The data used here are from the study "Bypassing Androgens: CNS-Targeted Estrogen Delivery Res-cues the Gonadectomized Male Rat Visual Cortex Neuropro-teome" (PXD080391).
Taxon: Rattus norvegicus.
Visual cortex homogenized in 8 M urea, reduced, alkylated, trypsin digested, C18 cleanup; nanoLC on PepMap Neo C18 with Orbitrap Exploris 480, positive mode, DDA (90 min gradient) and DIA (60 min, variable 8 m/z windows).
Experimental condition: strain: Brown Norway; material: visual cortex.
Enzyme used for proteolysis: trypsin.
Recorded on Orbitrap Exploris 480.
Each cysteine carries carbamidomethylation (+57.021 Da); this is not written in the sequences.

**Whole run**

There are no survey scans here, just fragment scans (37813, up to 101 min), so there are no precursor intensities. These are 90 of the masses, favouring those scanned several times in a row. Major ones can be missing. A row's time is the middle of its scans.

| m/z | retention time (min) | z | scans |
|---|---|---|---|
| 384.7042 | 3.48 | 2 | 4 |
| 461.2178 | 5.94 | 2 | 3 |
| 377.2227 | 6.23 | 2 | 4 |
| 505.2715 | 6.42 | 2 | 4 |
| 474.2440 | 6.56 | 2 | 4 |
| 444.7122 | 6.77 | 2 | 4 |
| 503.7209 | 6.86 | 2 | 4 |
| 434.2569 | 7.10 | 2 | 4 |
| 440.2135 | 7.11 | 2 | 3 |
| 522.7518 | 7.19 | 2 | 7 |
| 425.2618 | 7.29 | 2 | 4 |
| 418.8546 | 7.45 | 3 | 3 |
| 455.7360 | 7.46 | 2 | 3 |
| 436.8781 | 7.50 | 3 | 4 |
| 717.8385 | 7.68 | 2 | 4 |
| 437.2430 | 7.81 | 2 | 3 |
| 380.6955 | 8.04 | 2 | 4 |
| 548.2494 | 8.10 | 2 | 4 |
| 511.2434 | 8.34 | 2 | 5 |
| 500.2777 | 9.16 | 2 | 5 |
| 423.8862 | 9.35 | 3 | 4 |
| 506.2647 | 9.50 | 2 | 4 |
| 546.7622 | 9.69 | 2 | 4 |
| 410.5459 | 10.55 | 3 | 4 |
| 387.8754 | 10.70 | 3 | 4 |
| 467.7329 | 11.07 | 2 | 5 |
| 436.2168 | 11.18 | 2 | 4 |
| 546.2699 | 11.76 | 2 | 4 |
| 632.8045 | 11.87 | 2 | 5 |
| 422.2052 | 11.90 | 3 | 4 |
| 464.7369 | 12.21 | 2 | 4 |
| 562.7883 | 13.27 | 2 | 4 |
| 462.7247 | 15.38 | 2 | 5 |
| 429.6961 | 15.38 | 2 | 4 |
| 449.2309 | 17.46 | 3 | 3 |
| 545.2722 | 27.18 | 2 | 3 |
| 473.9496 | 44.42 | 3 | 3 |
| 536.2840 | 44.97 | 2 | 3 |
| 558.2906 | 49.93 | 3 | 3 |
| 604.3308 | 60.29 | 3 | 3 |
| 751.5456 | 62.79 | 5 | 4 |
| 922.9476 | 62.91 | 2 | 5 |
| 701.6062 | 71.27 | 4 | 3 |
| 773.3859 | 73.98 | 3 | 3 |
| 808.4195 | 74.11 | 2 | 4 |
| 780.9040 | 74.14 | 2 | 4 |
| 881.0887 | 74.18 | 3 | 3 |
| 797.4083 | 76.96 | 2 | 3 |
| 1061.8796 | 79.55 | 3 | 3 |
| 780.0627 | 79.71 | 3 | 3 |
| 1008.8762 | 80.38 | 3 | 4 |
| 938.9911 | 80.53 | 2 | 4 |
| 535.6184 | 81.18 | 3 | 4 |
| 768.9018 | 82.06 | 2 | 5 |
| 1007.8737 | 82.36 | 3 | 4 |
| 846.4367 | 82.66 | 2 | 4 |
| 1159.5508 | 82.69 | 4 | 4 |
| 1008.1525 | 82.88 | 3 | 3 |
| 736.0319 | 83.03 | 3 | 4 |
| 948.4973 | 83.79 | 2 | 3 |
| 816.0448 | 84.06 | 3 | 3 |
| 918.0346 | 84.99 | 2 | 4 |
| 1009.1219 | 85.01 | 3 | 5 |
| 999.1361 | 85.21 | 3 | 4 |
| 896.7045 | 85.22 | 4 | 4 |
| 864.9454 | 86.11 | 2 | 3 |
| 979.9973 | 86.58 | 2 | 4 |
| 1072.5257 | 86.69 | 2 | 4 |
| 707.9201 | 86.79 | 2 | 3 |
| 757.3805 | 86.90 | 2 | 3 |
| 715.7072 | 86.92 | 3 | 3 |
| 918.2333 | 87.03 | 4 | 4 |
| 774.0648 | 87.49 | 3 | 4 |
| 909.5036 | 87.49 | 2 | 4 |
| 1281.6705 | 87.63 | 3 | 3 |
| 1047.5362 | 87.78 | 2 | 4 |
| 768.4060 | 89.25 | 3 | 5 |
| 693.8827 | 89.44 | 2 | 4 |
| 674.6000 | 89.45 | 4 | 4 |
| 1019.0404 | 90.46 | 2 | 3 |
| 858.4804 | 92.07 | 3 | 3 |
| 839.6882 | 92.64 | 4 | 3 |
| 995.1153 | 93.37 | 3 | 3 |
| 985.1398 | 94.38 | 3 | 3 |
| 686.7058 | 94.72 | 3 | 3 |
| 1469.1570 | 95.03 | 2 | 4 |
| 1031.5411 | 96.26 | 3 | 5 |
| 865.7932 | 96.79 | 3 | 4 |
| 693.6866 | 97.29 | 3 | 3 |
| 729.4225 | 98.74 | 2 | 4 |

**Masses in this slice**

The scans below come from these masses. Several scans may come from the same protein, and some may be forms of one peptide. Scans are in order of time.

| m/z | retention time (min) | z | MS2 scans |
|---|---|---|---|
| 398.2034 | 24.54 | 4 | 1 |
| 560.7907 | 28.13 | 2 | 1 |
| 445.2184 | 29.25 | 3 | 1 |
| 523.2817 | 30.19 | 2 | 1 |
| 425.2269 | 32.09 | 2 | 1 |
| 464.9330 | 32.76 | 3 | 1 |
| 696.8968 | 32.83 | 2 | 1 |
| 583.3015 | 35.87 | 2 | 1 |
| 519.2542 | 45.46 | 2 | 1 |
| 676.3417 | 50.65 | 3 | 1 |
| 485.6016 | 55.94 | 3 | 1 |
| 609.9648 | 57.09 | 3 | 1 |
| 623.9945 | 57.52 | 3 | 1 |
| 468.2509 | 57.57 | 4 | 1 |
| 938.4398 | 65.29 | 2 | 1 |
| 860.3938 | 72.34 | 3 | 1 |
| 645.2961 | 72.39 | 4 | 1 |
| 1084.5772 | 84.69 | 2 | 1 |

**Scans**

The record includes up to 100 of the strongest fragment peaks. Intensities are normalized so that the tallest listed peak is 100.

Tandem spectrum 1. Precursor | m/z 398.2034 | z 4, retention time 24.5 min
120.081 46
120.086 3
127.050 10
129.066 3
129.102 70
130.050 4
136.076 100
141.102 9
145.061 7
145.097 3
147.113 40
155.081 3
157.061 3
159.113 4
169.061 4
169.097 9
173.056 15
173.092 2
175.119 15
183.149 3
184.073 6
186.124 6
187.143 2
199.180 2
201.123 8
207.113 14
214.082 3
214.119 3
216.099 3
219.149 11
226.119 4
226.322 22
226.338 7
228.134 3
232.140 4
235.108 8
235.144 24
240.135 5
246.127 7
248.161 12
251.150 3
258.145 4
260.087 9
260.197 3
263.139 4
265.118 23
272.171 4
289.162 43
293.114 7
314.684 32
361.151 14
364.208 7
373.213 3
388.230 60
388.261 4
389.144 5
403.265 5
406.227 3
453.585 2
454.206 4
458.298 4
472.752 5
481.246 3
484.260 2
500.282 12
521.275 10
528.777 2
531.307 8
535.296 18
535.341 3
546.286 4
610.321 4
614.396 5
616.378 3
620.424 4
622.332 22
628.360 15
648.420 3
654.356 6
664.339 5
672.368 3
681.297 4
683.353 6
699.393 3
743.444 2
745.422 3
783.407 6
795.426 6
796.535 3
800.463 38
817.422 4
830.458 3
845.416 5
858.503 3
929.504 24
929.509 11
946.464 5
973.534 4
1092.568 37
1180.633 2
Marked peaks: 147.113 is y1, 403.265 is y3, 616.378 is y5, 745.422 is y6, 373.213 is y6(2+), 858.503 is y7, 973.534 is y8, 129.102 is y1-H2O, 258.145 is y2-NH3, 364.208 is y6-H2O(2+), 216.099 is a2
Call: NEMNKDLENVKQK (90%)
Source protein: Apolipoprotein A-I (Apoa1, P04639)

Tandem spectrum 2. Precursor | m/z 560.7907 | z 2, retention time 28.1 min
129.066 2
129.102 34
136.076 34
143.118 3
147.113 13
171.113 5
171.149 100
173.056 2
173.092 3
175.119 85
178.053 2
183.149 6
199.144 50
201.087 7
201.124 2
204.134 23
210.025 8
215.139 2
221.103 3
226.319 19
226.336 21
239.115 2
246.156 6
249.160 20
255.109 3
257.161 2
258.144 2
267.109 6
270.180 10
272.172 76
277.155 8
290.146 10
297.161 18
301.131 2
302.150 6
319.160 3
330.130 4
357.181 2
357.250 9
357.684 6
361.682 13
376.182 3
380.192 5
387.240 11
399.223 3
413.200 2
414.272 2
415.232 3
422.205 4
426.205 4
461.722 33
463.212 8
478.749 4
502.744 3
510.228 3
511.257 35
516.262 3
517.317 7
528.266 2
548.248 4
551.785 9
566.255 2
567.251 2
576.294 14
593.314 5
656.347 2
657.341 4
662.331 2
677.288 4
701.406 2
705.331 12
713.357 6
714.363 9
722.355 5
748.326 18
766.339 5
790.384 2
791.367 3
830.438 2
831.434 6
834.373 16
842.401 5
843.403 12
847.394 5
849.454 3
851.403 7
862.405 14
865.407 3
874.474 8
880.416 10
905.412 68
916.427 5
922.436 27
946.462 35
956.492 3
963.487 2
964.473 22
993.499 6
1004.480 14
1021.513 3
Marked peaks: 175.119 is y1, 290.146 is y2, 593.314 is y4, 297.161 is y4(2+), 722.355 is y5, 361.682 is y5(2+), 851.403 is y6, 426.205 is y6(2+), 922.436 is y7, 461.722 is y7(2+), 1021.513 is y8, 511.257 is y8(2+), 199.144 is b2, 270.180 is b3, 399.223 is b4, 528.266 is b5, 831.434 is b7, 946.462 is b8, 576.294 is y4-NH3, 705.331 is y5-NH3, 834.373 is y6-NH3, 905.412 is y7-NH3, 1004.480 is y8-NH3, 502.744 is y8-NH3(2+), 171.149 is a2, 551.785 is prec-H2O(2+), 143.118 is internal-VA-CO, 171.113 is internal-VA, 173.092 is internal-AE-CO, 201.087 is internal-AE, 330.130 is internal-AEE, 548.248 is internal-EFRD
Call: VVAEEFRDR (99%)
Source protein: Apolipoprotein A-I (Apoa1, P04639)
Further peaks fit a co-eluting peptide: YLEHLSGDGK, 2+, precursor 559.78. Ions: 147.113 is y1, 204.134 is y2, 277.155 is b2, 319.160 is y3, 376.182 is y4, 463.212 is y5, 713.357 is y7, 842.401 is y8

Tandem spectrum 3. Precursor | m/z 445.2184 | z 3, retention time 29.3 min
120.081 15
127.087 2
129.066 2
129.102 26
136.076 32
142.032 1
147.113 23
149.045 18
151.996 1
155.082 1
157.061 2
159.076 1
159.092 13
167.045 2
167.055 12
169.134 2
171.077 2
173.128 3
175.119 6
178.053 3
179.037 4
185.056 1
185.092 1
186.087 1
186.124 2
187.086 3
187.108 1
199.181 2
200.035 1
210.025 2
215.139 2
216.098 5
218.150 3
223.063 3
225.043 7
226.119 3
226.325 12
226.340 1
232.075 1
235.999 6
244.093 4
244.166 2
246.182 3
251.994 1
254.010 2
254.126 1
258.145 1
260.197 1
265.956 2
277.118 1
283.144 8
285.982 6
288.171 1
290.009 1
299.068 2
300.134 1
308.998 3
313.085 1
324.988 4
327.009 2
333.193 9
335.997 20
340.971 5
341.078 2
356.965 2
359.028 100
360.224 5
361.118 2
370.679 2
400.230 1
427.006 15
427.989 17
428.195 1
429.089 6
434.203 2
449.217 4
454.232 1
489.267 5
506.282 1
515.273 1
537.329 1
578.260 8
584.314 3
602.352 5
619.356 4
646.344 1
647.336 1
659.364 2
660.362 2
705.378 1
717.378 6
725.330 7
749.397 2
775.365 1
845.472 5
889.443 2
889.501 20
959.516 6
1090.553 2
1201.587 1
Against scan 1, the neutral mass is about 256.15 Da lighter. The peaks in common include scan 1's y1. Moved by the same mass: scan 1's y5 to 360.224 (y3 here), y6 to 489.267 (y4 here), y7 to 602.352 (y5 here), y8 to 717.378 (y6 here).
Marked peaks: 147.113 is y1, 246.182 is y2, 360.224 is y3, 489.267 is y4, 602.352 is y5, 717.378 is y6, 845.472 is y7, 959.516 is y8, 1090.553 is y9, 244.093 is b2, 129.102 is y1-H2O, 1201.587 is y10-H2O, 300.134 is b5-H2O(2+), 216.098 is a2
Call: NEMNKDLENVK (90%)
Source protein: Apolipoprotein A-I (Apoa1, P04639)

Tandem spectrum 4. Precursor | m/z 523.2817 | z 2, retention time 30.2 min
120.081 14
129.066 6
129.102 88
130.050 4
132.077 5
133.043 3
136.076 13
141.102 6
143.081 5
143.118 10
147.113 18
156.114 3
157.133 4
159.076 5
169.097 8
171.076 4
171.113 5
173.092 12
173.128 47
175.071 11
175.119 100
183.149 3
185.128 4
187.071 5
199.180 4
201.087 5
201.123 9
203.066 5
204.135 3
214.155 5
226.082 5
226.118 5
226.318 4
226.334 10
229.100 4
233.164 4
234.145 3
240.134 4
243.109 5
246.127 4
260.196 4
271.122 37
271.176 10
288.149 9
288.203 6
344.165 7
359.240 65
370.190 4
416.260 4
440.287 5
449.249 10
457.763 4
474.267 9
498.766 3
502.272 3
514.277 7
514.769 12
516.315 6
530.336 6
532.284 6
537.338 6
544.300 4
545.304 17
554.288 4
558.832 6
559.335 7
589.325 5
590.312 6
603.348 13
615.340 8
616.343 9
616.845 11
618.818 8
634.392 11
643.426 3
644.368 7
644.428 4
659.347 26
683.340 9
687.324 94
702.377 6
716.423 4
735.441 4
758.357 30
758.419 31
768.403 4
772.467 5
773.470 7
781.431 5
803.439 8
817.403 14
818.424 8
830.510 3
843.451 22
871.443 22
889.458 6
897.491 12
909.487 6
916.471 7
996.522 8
Marked peaks: 175.119 is y1, 288.203 is y2, 359.240 is y3, 474.267 is y4, 545.304 is y5, 659.347 is y6, 758.419 is y7, 457.763 is y8(2+), 288.149 is b2, 687.324 is b6, 344.165 is b6(2+), 758.357 is b7, 871.443 is b8, 271.176 is y2-NH3, 897.491 is y8-NH3, 449.249 is y8-NH3(2+), 271.122 is b2-NH3, 370.190 is b3-NH3, 554.288 is b5-H2O, 843.451 is a8, 514.277 is prec-H2O(2+), 514.769 is prec-NH3(2+), 157.133 is internal-AL-CO, 159.076 is internal-AD-CO, 185.128 is internal-AL, 187.071 is internal-AD
Call: MRVNADALR (99%)
Source protein: Apolipoprotein A-I (Apoa1, P04639)

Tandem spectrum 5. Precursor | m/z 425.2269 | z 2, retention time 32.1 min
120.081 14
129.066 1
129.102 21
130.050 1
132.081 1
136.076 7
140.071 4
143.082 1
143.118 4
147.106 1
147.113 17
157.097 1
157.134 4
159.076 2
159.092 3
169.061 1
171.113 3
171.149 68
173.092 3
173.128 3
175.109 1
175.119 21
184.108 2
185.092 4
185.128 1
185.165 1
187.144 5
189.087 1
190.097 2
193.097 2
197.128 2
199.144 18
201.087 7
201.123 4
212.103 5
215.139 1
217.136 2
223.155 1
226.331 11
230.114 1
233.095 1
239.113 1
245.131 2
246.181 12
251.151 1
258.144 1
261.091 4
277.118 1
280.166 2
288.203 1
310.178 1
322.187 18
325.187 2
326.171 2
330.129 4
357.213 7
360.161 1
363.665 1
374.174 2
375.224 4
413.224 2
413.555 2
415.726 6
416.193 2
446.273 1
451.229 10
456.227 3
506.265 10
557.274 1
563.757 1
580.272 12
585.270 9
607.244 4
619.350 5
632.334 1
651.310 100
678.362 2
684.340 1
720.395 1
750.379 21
Against scan 2, this peptide measures about 271.13 Da lighter. The peaks in common include scan 2's b2 and y1. Shifted by that mass: scan 2's y4 to 322.187 (y2 here), y5 to 451.229 (y3 here), y6 to 580.272 (y4 here), y7 to 651.310 (y5 here), y8 to 750.379 (y6 here).
Marked peaks: 175.119 is y1, 322.187 is y2, 451.229 is y3, 580.272 is y4, 651.310 is y5, 750.379 is y6, 199.144 is b2, 171.149 is a2, 143.118 is internal-VA-CO, 171.113 is internal-VA, 173.092 is internal-AE-CO, 201.087 is internal-AE, 277.118 is internal-EF, 330.129 is internal-AEE, 120.081 is immonium F
Call: VVAEEFR (99%)
Source protein: Apolipoprotein A-I (Apoa1, P04639)

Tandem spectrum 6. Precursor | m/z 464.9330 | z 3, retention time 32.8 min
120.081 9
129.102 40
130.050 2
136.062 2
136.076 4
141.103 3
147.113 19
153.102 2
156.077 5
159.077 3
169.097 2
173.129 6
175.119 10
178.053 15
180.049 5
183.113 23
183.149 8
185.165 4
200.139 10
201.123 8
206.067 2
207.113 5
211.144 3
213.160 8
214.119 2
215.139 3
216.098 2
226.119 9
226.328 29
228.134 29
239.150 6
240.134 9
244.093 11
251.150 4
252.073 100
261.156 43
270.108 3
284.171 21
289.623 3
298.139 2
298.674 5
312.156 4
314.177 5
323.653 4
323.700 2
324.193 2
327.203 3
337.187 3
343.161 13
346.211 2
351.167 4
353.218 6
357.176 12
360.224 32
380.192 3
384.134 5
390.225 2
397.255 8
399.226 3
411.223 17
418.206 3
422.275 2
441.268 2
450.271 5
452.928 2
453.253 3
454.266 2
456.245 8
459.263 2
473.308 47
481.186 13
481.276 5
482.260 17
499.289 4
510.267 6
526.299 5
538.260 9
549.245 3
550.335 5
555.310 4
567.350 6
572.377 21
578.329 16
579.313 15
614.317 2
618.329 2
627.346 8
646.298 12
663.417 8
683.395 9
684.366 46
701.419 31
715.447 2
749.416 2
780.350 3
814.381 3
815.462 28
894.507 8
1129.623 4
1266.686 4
Marked peaks: 147.113 is y1, 284.171 is y2, 397.255 is y3, 526.299 is y4, 627.346 is y5, 314.177 is y5(2+), 684.366 is y6, 399.226 is y7(2+), 894.507 is y8, 499.289 is b4, 298.674 is b5(2+), 555.310 is b10(2+), 129.102 is y1-H2O, 390.225 is y7-H2O(2+), 239.150 is b2-H2O, 240.134 is b2-NH3, 120.081 is b2-H2O(2+), 353.218 is b3-NH3, 481.276 is b4-H2O, 482.260 is b4-NH3, 578.329 is b5-H2O, 579.313 is b5-NH3, 346.211 is b6-H2O(2+), 749.416 is b7-NH3, 459.263 is prec-NH3(3+), 380.192 is internal-ELH
Call: QKLEPLGTELHK (99%)
Source protein: Apolipoprotein A-I (Apoa1, P04639)
Further peaks fit a co-eluting peptide: LNEVIVNK, 2+, precursor 464.78. Ions: 228.134 is b2, 261.156 is y2, 357.176 is b3, 360.224 is y3, 456.245 is b4, 473.308 is y4, 572.377 is y5, 701.419 is y6, 815.462 is y7

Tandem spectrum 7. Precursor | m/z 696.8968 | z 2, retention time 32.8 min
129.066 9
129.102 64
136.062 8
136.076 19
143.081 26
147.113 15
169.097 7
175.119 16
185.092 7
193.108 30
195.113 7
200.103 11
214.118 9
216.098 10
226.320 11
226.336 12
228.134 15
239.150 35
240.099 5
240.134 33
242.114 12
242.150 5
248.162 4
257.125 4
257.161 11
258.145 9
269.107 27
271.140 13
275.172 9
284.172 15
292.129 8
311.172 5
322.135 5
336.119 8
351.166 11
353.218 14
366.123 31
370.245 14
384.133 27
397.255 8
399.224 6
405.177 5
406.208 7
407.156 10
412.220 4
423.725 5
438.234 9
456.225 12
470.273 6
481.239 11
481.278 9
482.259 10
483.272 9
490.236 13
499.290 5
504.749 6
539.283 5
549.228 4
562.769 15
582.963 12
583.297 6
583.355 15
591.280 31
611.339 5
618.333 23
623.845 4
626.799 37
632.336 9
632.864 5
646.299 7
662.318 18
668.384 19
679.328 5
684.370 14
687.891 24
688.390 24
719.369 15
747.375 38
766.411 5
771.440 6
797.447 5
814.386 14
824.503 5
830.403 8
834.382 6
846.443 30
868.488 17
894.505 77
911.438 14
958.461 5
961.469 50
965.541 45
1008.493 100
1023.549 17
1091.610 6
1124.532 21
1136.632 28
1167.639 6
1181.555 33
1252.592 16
The same neutral mass as scan 6, in a different charge state and at about the same time. Recurring here: that scan's b4, y1, y2, y3, y6 and y8.
Marked peaks: 147.113 is y1, 284.172 is y2, 397.255 is y3, 684.370 is y6, 797.447 is y7, 894.505 is y8, 1023.549 is y9, 1136.632 is y10, 632.864 is y11(2+), 257.161 is b2, 370.245 is b3, 499.290 is b4, 623.845 is b11(2+), 129.102 is y1-H2O, 239.150 is b2-H2O, 240.134 is b2-NH3, 353.218 is b3-NH3, 481.278 is b4-H2O, 482.259 is b4-NH3, 1091.610 is b10-H2O, 687.891 is prec-H2O(2+), 688.390 is prec-NH3(2+), 481.239 is internal-TELH, 611.339 is internal-PLGTEL
Call: QKLEPLGTELHK (99%)
Source protein: Apolipoprotein A-I (Apoa1, P04639)
Further peaks fit a co-eluting peptide: HMDPPPAPMQDR, 2+, precursor 696.31. Ions: 175.119 is y1, 269.107 is b2, 384.133 is b3, 646.299 is y5, 814.386 is y7, 911.438 is y8, 1008.493 is y9

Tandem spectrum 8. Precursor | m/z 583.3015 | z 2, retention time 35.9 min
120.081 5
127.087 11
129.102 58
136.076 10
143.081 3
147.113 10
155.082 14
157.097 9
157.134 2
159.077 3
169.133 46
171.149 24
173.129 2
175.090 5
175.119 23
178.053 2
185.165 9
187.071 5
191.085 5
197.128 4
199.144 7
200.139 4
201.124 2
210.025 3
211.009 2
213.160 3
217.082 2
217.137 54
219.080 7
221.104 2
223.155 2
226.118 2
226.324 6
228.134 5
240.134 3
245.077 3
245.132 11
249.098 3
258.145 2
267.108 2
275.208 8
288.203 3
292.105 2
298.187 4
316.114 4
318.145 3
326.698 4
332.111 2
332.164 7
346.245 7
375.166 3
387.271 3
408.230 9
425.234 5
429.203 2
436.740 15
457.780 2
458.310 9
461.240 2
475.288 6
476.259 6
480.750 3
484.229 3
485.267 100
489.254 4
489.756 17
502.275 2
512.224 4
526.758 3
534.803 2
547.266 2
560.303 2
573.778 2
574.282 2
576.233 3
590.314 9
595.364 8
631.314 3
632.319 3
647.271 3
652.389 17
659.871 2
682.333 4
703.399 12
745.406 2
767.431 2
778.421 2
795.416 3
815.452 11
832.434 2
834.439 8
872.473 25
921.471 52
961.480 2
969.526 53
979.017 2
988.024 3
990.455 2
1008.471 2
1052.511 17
Marked peaks: 147.113 is y1, 275.208 is y2, 346.245 is y3, 475.288 is y4, 590.314 is y5, 703.399 is y6, 834.439 is y7, 921.471 is y8, 461.240 is y8(2+), 1052.511 is y9, 526.758 is y9(2+), 245.132 is b2, 332.164 is b3, 129.102 is y1-H2O, 217.137 is a2, 316.114 is internal-DEA
Call: IMSMIDEAKK (99%)
Source protein: Apolipoprotein A-I (Apoa1, P04639)

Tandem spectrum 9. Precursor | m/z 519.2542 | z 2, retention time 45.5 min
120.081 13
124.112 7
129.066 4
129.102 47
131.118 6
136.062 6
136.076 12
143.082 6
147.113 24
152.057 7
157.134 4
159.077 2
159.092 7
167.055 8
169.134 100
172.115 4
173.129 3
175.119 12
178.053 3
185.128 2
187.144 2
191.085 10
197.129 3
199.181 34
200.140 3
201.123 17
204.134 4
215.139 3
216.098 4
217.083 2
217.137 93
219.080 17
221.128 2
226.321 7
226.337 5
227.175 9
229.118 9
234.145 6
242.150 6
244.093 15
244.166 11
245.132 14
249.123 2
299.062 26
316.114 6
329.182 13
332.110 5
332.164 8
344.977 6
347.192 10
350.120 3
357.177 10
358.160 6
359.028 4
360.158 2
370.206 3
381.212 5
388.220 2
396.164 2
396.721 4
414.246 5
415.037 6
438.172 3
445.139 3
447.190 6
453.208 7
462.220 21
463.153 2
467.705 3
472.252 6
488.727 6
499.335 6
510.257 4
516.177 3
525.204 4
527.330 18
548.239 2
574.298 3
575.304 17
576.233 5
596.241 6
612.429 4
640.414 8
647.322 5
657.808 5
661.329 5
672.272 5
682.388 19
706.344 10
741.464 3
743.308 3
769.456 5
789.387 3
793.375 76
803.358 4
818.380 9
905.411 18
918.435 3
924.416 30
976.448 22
Compared with scan 8, the neutral mass is about 128.09 Da lighter. Shared peaks include that scan's b2, b3 and y1. Moved by the same mass: scan 8's y4 to 347.192 (y3 here), y5 to 462.220 (y4 here), y6 to 575.304 (y5 here), y7 to 706.344 (y6 here), y8 to 793.375 (y7 here).
Marked peaks: 147.113 is y1, 347.192 is y3, 462.220 is y4, 575.304 is y5, 706.344 is y6, 793.375 is y7, 924.416 is y8, 245.132 is b2, 332.164 is b3, 129.102 is y1-H2O, 200.140 is y2-H2O, 201.123 is y2-NH3, 329.182 is y3-H2O, 217.137 is a2, 316.114 is internal-DEA, 332.110 is internal-MSM-H2O, 350.120 is internal-MSM, 358.160 is internal-IDE, 360.158 is internal-MID, 447.190 is internal-SMID
Call: IMSMIDEAK (99%)
Source protein: Apolipoprotein A-I (Apoa1, P04639)
Further peaks fit a co-eluting peptide: GRTVIIEQSWGSPK, 3+, precursor 519.95. Ions: 244.166 is y2, 388.220 is y4, 414.246 is b4, 527.330 is b5, 574.298 is y5, 640.414 is b6, 661.329 is y6, 769.456 is b7, 789.387 is y7, 918.435 is y8

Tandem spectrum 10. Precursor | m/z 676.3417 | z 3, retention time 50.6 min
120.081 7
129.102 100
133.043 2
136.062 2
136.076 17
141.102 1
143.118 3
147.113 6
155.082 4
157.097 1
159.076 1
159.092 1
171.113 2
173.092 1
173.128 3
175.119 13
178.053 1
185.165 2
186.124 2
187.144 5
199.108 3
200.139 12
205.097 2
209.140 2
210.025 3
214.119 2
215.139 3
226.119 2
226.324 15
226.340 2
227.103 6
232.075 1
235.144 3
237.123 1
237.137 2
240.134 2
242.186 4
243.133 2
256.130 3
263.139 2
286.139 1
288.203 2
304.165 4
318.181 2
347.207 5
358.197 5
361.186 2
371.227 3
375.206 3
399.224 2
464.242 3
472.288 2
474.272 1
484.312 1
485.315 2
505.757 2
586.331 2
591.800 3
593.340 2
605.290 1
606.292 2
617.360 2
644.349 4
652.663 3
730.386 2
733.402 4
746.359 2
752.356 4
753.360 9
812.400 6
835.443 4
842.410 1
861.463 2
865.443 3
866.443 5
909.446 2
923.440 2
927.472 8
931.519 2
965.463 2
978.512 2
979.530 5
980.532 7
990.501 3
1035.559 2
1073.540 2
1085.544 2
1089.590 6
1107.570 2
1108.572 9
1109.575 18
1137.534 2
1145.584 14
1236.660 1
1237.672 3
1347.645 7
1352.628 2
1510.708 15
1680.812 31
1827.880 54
Marked peaks: 175.119 is y1, 730.386 is y6, 1145.584 is y9, 1347.645 is y11, 1510.708 is y12, 812.400 is y13(2+), 1680.812 is y14, 1827.880 is y15, 652.663 is y16(3+), 200.139 is b2, 347.207 is b3, 375.206 is b7-H2O(2+), 318.181 is internal-FGL, 120.081 is immonium F, 136.076 is immonium Y
Call: AKFGLYSDQMRENLAQR (99%)
Source protein: Apolipoprotein A-I (Apoa1, P04639)
Further peaks fit a co-eluting peptide: LKELIFEETAR, 2+, precursor 674.88. Ions: 242.186 is b2, 371.227 is b3, 484.312 is b4, 605.290 is y5, 752.356 is y6, 865.443 is y7, 1107.570 is y9

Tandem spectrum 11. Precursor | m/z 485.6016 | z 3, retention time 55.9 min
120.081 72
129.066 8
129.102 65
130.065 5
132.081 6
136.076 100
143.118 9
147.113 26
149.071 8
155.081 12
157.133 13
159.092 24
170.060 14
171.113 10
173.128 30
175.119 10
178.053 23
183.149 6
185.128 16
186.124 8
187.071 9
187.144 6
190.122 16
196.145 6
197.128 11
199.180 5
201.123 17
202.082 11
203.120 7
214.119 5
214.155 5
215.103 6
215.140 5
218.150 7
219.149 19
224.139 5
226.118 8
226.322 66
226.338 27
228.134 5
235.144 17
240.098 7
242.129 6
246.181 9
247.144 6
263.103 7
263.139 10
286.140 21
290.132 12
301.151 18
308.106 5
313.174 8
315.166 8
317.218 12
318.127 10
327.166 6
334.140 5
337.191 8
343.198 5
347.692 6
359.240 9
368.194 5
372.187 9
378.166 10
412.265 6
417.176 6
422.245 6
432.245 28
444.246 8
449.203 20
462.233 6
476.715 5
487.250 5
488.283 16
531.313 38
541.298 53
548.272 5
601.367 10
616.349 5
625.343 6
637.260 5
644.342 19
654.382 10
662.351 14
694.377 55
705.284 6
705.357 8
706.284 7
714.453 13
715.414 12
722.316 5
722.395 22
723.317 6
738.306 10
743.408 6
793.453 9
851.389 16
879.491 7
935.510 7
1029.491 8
Marked peaks: 147.113 is y1, 246.181 is y2, 317.218 is y3, 432.245 is y4, 531.313 is y5, 694.377 is y6, 347.692 is y6(2+), 343.198 is b3, 662.351 is b6, 129.102 is y1-H2O, 644.342 is b6-H2O, 743.408 is b7-H2O, 286.140 is internal-VDA, 334.140 is internal-DFA, 378.166 is internal-YVD, 449.203 is internal-YVDA, 462.233 is internal-KDFA, 120.081 is immonium F, 136.076 is immonium Y
Call: VKDFATVYVDAVK (99%)
Source protein: Apolipoprotein A-I (Apoa1, P04639)

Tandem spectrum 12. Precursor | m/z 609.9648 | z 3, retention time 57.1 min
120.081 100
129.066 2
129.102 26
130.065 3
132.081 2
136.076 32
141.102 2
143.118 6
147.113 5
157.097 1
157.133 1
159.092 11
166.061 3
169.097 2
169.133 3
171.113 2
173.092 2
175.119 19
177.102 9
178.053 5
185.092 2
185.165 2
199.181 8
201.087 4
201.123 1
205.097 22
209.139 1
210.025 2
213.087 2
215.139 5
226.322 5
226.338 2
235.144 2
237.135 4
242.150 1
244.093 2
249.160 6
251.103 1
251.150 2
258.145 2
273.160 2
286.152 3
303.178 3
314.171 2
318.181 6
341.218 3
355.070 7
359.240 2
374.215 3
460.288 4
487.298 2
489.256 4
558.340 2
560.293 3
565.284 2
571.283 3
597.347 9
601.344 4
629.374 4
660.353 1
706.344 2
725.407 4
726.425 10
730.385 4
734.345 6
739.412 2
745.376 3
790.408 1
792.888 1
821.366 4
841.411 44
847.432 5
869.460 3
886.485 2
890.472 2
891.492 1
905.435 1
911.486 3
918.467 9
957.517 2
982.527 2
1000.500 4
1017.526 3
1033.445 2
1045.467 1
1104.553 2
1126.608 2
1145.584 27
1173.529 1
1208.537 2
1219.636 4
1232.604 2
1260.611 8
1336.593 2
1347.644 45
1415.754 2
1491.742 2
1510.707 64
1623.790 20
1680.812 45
Compared with scan 10, the neutral mass is about 199.13 Da lighter. The peaks in common include scan 10's y1, y6, y9, y11, y12 and y14.
Marked peaks: 175.119 is y1, 303.178 is y2, 374.215 is y3, 487.298 is y4, 601.344 is y5, 730.385 is y6, 886.485 is y7, 1017.526 is y8, 1145.584 is y9, 1260.611 is y10, 1347.644 is y11, 1510.707 is y12, 1623.790 is y13, 1680.812 is y14, 205.097 is b2, 318.181 is b3, 286.152 is y2-NH3, 869.460 is y7-NH3, 1000.500 is y8-NH3, 177.102 is a2, 143.118 is internal-GL-CO, 171.113 is internal-GL, 244.093 is internal-DQ, 251.103 is internal-YS, 120.081 is immonium F, 136.076 is immonium Y
Call: FGLYSDQMRENLAQR (99%)
Source protein: Apolipoprotein A-I (Apoa1, P04639)

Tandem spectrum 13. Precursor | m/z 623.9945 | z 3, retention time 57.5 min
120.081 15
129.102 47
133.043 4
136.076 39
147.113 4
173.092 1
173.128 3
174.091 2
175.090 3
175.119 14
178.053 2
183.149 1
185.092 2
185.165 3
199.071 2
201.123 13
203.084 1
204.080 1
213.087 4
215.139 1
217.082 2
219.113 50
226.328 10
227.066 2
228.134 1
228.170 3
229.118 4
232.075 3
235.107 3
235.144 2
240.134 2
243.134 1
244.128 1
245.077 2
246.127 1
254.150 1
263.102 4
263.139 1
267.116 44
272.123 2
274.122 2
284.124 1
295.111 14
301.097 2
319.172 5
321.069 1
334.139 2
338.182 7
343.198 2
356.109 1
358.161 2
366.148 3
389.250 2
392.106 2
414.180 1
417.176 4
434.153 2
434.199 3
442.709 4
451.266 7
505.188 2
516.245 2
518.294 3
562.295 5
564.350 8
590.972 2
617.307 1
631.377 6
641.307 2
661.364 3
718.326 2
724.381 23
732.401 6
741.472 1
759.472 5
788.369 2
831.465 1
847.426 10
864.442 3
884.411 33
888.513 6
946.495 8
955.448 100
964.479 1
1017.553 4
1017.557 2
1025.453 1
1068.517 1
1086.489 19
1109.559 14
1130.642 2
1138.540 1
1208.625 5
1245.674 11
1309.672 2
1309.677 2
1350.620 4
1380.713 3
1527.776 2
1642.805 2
Relative to scan 11, this peptide measures about 415.18 Da heavier. The peaks in common include scan 11's b3. Shifted by that mass: that scan's y1 to 562.295 (y5 here), y2 to 661.364 (y6 here), y3 to 732.401 (y7 here), y4 to 847.426 (y8 here), y5 to 946.495 (y9 here).
Marked peaks: 175.119 is y1, 319.172 is y3, 434.199 is y4, 562.295 is y5, 661.364 is y6, 732.401 is y7, 847.426 is y8, 946.495 is y9, 1109.559 is y10, 1208.625 is y11, 1309.672 is y12, 1380.713 is y13, 1527.776 is y14, 1642.805 is y15, 590.972 is y16(3+), 228.170 is b2, 343.198 is b3, 417.176 is y4-NH3, 334.139 is internal-DFA, 120.081 is immonium F, 136.076 is immonium Y
Call: VKDFATVYVDAVKDSGR (99%)
Source protein: Apolipoprotein A-I (Apoa1, P04639)

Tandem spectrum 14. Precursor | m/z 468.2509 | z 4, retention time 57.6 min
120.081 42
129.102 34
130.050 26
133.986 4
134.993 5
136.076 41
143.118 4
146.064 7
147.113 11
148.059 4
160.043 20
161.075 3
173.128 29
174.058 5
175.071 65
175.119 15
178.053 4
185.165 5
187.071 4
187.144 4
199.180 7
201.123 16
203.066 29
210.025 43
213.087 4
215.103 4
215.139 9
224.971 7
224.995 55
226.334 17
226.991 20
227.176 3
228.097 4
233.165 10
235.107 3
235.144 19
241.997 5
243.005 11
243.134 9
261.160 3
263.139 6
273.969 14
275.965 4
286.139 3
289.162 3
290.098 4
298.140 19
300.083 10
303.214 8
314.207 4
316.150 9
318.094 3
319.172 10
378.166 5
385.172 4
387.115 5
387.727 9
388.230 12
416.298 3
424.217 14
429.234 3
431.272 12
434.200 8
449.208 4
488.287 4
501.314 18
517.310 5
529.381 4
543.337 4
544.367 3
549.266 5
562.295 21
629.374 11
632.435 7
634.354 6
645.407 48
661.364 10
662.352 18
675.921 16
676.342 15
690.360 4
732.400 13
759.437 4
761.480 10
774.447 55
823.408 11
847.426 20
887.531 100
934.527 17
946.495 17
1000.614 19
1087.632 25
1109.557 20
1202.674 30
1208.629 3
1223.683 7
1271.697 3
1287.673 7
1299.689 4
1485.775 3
The same neutral mass as scan 13, in a different charge state and at about the same time. The peaks in common include scan 13's y4, y5, y6, y7, y8, y9, y10 and y11.
Marked peaks: 175.119 is y1, 319.172 is y3, 434.200 is y4, 562.295 is y5, 661.364 is y6, 732.400 is y7, 847.426 is y8, 424.217 is y8(2+), 946.495 is y9, 1109.557 is y10, 1208.629 is y11, 662.352 is b6, 634.354 is a6, 120.081 is immonium F, 136.076 is immonium Y
Call: VKDFATVYVDAVKDSGR (90%)
Source protein: Apolipoprotein A-I (Apoa1, P04639)
Further peaks fit a co-eluting peptide: DSDSILETLQRK, 3+, precursor 468.92. Ions: 147.113 is y1, 203.066 is b2, 303.214 is y2, 318.094 is b3, 431.272 is y3, 645.407 is y5, 774.447 is y6, 887.531 is y7, 1000.614 is y8, 1202.674 is y10

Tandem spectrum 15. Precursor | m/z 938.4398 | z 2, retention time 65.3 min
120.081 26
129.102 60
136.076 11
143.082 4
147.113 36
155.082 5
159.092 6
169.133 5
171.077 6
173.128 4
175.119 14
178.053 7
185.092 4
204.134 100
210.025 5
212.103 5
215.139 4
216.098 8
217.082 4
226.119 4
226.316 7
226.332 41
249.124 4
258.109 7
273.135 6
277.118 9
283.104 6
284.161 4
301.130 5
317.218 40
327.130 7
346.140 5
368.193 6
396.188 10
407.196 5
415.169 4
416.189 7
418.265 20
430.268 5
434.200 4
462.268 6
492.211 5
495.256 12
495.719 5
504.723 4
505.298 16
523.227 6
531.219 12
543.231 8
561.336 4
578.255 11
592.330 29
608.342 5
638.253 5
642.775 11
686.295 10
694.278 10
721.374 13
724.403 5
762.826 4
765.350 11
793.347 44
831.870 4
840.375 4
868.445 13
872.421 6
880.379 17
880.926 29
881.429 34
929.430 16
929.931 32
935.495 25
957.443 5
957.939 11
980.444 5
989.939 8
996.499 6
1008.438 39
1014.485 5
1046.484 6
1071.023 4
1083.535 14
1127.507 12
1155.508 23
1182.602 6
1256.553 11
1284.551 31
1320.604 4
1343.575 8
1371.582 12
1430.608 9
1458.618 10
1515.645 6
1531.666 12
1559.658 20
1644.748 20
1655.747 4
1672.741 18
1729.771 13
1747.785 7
Marked peaks: 147.113 is y1, 204.134 is y2, 317.218 is y3, 418.265 is y4, 505.298 is y5, 592.330 is y6, 721.374 is y7, 868.445 is y8, 996.499 is y9, 1083.535 is y10, 1182.602 is y11, 880.926 is y16(2+), 416.189 is b4, 531.219 is b5, 694.278 is b6, 793.347 is b7, 880.379 is b8, 1008.438 is b9, 504.723 is b9(2+), 1155.508 is b10, 578.255 is b10(2+), 1284.551 is b11, 642.775 is b11(2+), 1371.582 is b12, 686.295 is b12(2+), 1458.618 is b13, 1559.658 is b14, 1672.741 is b15, 1729.771 is b16, 129.102 is y1-H2O, 872.421 is y16-NH3(2+), 495.719 is b9-H2O(2+), 765.350 is a7, 980.444 is a9, 1127.507 is a10, 1256.553 is a11, 1531.666 is a14, 1644.748 is a15, 929.430 is prec-H2O(2+), 929.931 is prec-NH3(2+), 215.139 is internal-TL, 216.098 is internal-SQ, 217.082 is internal-ES, 249.124 is internal-FE-CO, 277.118 is internal-FE, 492.211 is internal-SQFE, 120.081 is immonium F, 136.076 is immonium Y, 881.429 is y16(2+)+i
Call: DSGRDYVSQFESSTLGK (99%)
Source protein: Apolipoprotein A-I (Apoa1, P04639)

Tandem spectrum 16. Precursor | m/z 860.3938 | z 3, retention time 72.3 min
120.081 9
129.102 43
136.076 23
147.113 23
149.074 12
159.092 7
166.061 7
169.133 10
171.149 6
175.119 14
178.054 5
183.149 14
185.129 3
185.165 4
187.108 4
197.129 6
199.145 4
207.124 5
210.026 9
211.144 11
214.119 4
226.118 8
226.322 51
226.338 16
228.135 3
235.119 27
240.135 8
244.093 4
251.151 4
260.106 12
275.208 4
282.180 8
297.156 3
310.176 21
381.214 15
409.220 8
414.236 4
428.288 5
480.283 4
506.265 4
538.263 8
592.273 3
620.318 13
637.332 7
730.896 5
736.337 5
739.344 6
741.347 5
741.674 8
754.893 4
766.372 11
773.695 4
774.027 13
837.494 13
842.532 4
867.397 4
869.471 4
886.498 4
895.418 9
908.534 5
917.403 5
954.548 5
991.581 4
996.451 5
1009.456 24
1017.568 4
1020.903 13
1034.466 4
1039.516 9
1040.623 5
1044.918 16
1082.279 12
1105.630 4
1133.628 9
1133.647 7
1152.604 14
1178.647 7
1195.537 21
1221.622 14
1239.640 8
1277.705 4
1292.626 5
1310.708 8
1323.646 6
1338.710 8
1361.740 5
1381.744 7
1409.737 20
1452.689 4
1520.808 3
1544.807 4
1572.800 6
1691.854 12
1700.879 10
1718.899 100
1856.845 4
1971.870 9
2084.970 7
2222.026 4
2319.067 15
Marked peaks: 175.119 is y1, 409.220 is y3, 538.263 is y4, 637.332 is y5, 766.372 is y6, 895.418 is y7, 1009.456 is y8, 1195.537 is y9, 1323.646 is y10, 1452.689 is y11, 1856.845 is y14, 1971.870 is y15, 2084.970 is y16, 2222.026 is y17, 741.347 is y17(3+), 2319.067 is y18, 773.695 is y18(3+), 260.106 is b2, 1034.466 is y16-NH3(2+), 592.273 is internal-PHLDE, 739.344 is internal-PHLDEF, 120.081 is immonium F, 136.076 is immonium Y, 159.092 is immonium W, 741.674 is y17(3+)+i, 774.027 is y18(3+)+i
Call: MQPHLDEFQEKWNEEVEAYR at M+1 (99%)
Source protein: Apolipoprotein A-I (Apoa1, P04639)

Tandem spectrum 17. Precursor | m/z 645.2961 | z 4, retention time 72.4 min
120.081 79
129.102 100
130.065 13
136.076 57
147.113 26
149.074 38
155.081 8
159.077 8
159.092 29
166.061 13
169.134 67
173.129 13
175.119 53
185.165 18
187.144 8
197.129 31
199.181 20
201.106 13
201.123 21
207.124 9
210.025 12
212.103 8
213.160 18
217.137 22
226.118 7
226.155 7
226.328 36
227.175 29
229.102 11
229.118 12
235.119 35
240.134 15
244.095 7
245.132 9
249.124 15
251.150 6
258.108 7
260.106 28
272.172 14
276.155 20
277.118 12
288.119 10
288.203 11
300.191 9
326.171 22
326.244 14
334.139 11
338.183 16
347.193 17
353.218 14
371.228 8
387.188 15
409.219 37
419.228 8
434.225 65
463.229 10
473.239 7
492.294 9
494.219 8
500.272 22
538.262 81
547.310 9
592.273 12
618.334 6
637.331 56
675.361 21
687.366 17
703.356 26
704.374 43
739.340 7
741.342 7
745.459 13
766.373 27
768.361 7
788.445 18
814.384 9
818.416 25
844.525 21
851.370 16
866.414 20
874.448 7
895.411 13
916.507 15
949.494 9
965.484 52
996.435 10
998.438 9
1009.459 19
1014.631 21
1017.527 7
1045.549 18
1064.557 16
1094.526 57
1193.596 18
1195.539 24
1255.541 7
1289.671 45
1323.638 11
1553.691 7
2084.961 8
Marked peaks: 175.119 is y1, 338.183 is y2, 409.219 is y3, 538.262 is y4, 637.331 is y5, 766.373 is y6, 895.411 is y7, 1009.459 is y8, 1195.539 is y9, 1323.638 is y10, 2084.961 is y16, 741.342 is y17(3+), 260.106 is b2, 494.219 is b4, 851.370 is b7, 998.438 is b8, 1255.541 is b10, 463.229 is internal-PHLD, 592.273 is internal-PHLDE, 739.340 is internal-PHLDEF, 120.081 is immonium F, 136.076 is immonium Y, 159.092 is immonium W
Call: MQPHLDEFQEKWNEEVEAYR (99%)
Source protein: Apolipoprotein A-I (Apoa1, P04639)

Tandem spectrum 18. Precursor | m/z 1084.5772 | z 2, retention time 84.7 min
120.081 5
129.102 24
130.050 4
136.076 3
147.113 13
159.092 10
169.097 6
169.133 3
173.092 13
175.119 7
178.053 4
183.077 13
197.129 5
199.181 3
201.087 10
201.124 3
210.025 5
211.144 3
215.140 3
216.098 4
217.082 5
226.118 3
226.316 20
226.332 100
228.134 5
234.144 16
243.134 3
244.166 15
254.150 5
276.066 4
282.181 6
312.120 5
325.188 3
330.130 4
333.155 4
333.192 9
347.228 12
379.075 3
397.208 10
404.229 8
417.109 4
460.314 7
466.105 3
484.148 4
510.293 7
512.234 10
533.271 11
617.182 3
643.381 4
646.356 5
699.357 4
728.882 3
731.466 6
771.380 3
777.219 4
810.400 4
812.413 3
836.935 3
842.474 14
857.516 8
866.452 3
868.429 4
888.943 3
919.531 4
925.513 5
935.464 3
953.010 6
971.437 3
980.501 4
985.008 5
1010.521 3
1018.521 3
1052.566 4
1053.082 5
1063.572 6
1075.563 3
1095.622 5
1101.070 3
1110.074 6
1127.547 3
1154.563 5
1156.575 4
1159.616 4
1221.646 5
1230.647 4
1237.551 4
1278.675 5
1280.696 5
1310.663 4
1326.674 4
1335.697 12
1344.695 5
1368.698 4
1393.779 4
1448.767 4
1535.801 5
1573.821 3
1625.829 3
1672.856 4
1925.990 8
Marked peaks: 147.113 is y1, 333.192 is y2, 404.229 is y3, 533.271 is y4, 646.356 is y5, 842.474 is y7, 1159.616 is y10, 1344.695 is y12, 985.008 is y18(2+), 1326.674 is b13, 129.102 is y1-H2O, 925.513 is y8-CH4SO, 1095.622 is y10-CH4SO, 1280.696 is y12-CH4SO, 1393.779 is y13-CH4SO, 953.010 is y18-CH4SO(2+), 1075.563 is prec-H2O(2+), 159.092 is immonium W
Call: AKPALDDLGQGLM[+15.9949]PVLEAWK (90%)
Source protein: Apolipoprotein A-I (Apoa1, P04639)

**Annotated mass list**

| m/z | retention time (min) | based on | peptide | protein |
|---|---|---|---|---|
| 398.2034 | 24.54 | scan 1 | NEMNKDLENVKQK | Apoa1 |
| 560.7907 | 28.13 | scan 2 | VVAEEFRDR | Apoa1 |
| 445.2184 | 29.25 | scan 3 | NEMNKDLENVK | Apoa1 |
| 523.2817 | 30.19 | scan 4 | MRVNADALR | Apoa1 |
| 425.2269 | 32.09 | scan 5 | VVAEEFR | Apoa1 |
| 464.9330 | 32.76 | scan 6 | QKLEPLGTELHK | Apoa1 |
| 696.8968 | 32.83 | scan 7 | QKLEPLGTELHK | Apoa1 |
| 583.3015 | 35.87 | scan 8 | IMSMIDEAKK | Apoa1 |
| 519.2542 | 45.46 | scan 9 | IMSMIDEAK | Apoa1 |
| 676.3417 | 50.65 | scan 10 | AKFGLYSDQMRENLAQR | Apoa1 |
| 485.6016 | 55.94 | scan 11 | VKDFATVYVDAVK | Apoa1 |
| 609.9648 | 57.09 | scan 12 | FGLYSDQMRENLAQR | Apoa1 |
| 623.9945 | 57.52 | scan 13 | VKDFATVYVDAVKDSGR | Apoa1 |
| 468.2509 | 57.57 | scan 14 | VKDFATVYVDAVKDSGR | Apoa1 |
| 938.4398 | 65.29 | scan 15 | DSGRDYVSQFESSTLGK | Apoa1 |
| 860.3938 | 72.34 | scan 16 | MQPHLDEFQEKWNEEVEAYR at M+1 | Apoa1 |
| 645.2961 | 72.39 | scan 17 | MQPHLDEFQEKWNEEVEAYR | Apoa1 |
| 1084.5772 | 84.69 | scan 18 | AKPALDDLGQGLM[+15.9949]PVLEAWK | Apoa1 |

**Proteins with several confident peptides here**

- Scans 1, 2, 3, 4, 5, 6, 7, 8, 9, 10, 11, 12, 13, 14, 15, 16, 17 and 18: 15 peptides of Apolipoprotein A-I (Apoa1, P04639). These scans cover residues 34-63, 107-151, 162-196, 224-243 and 246-255 of its 259 residues.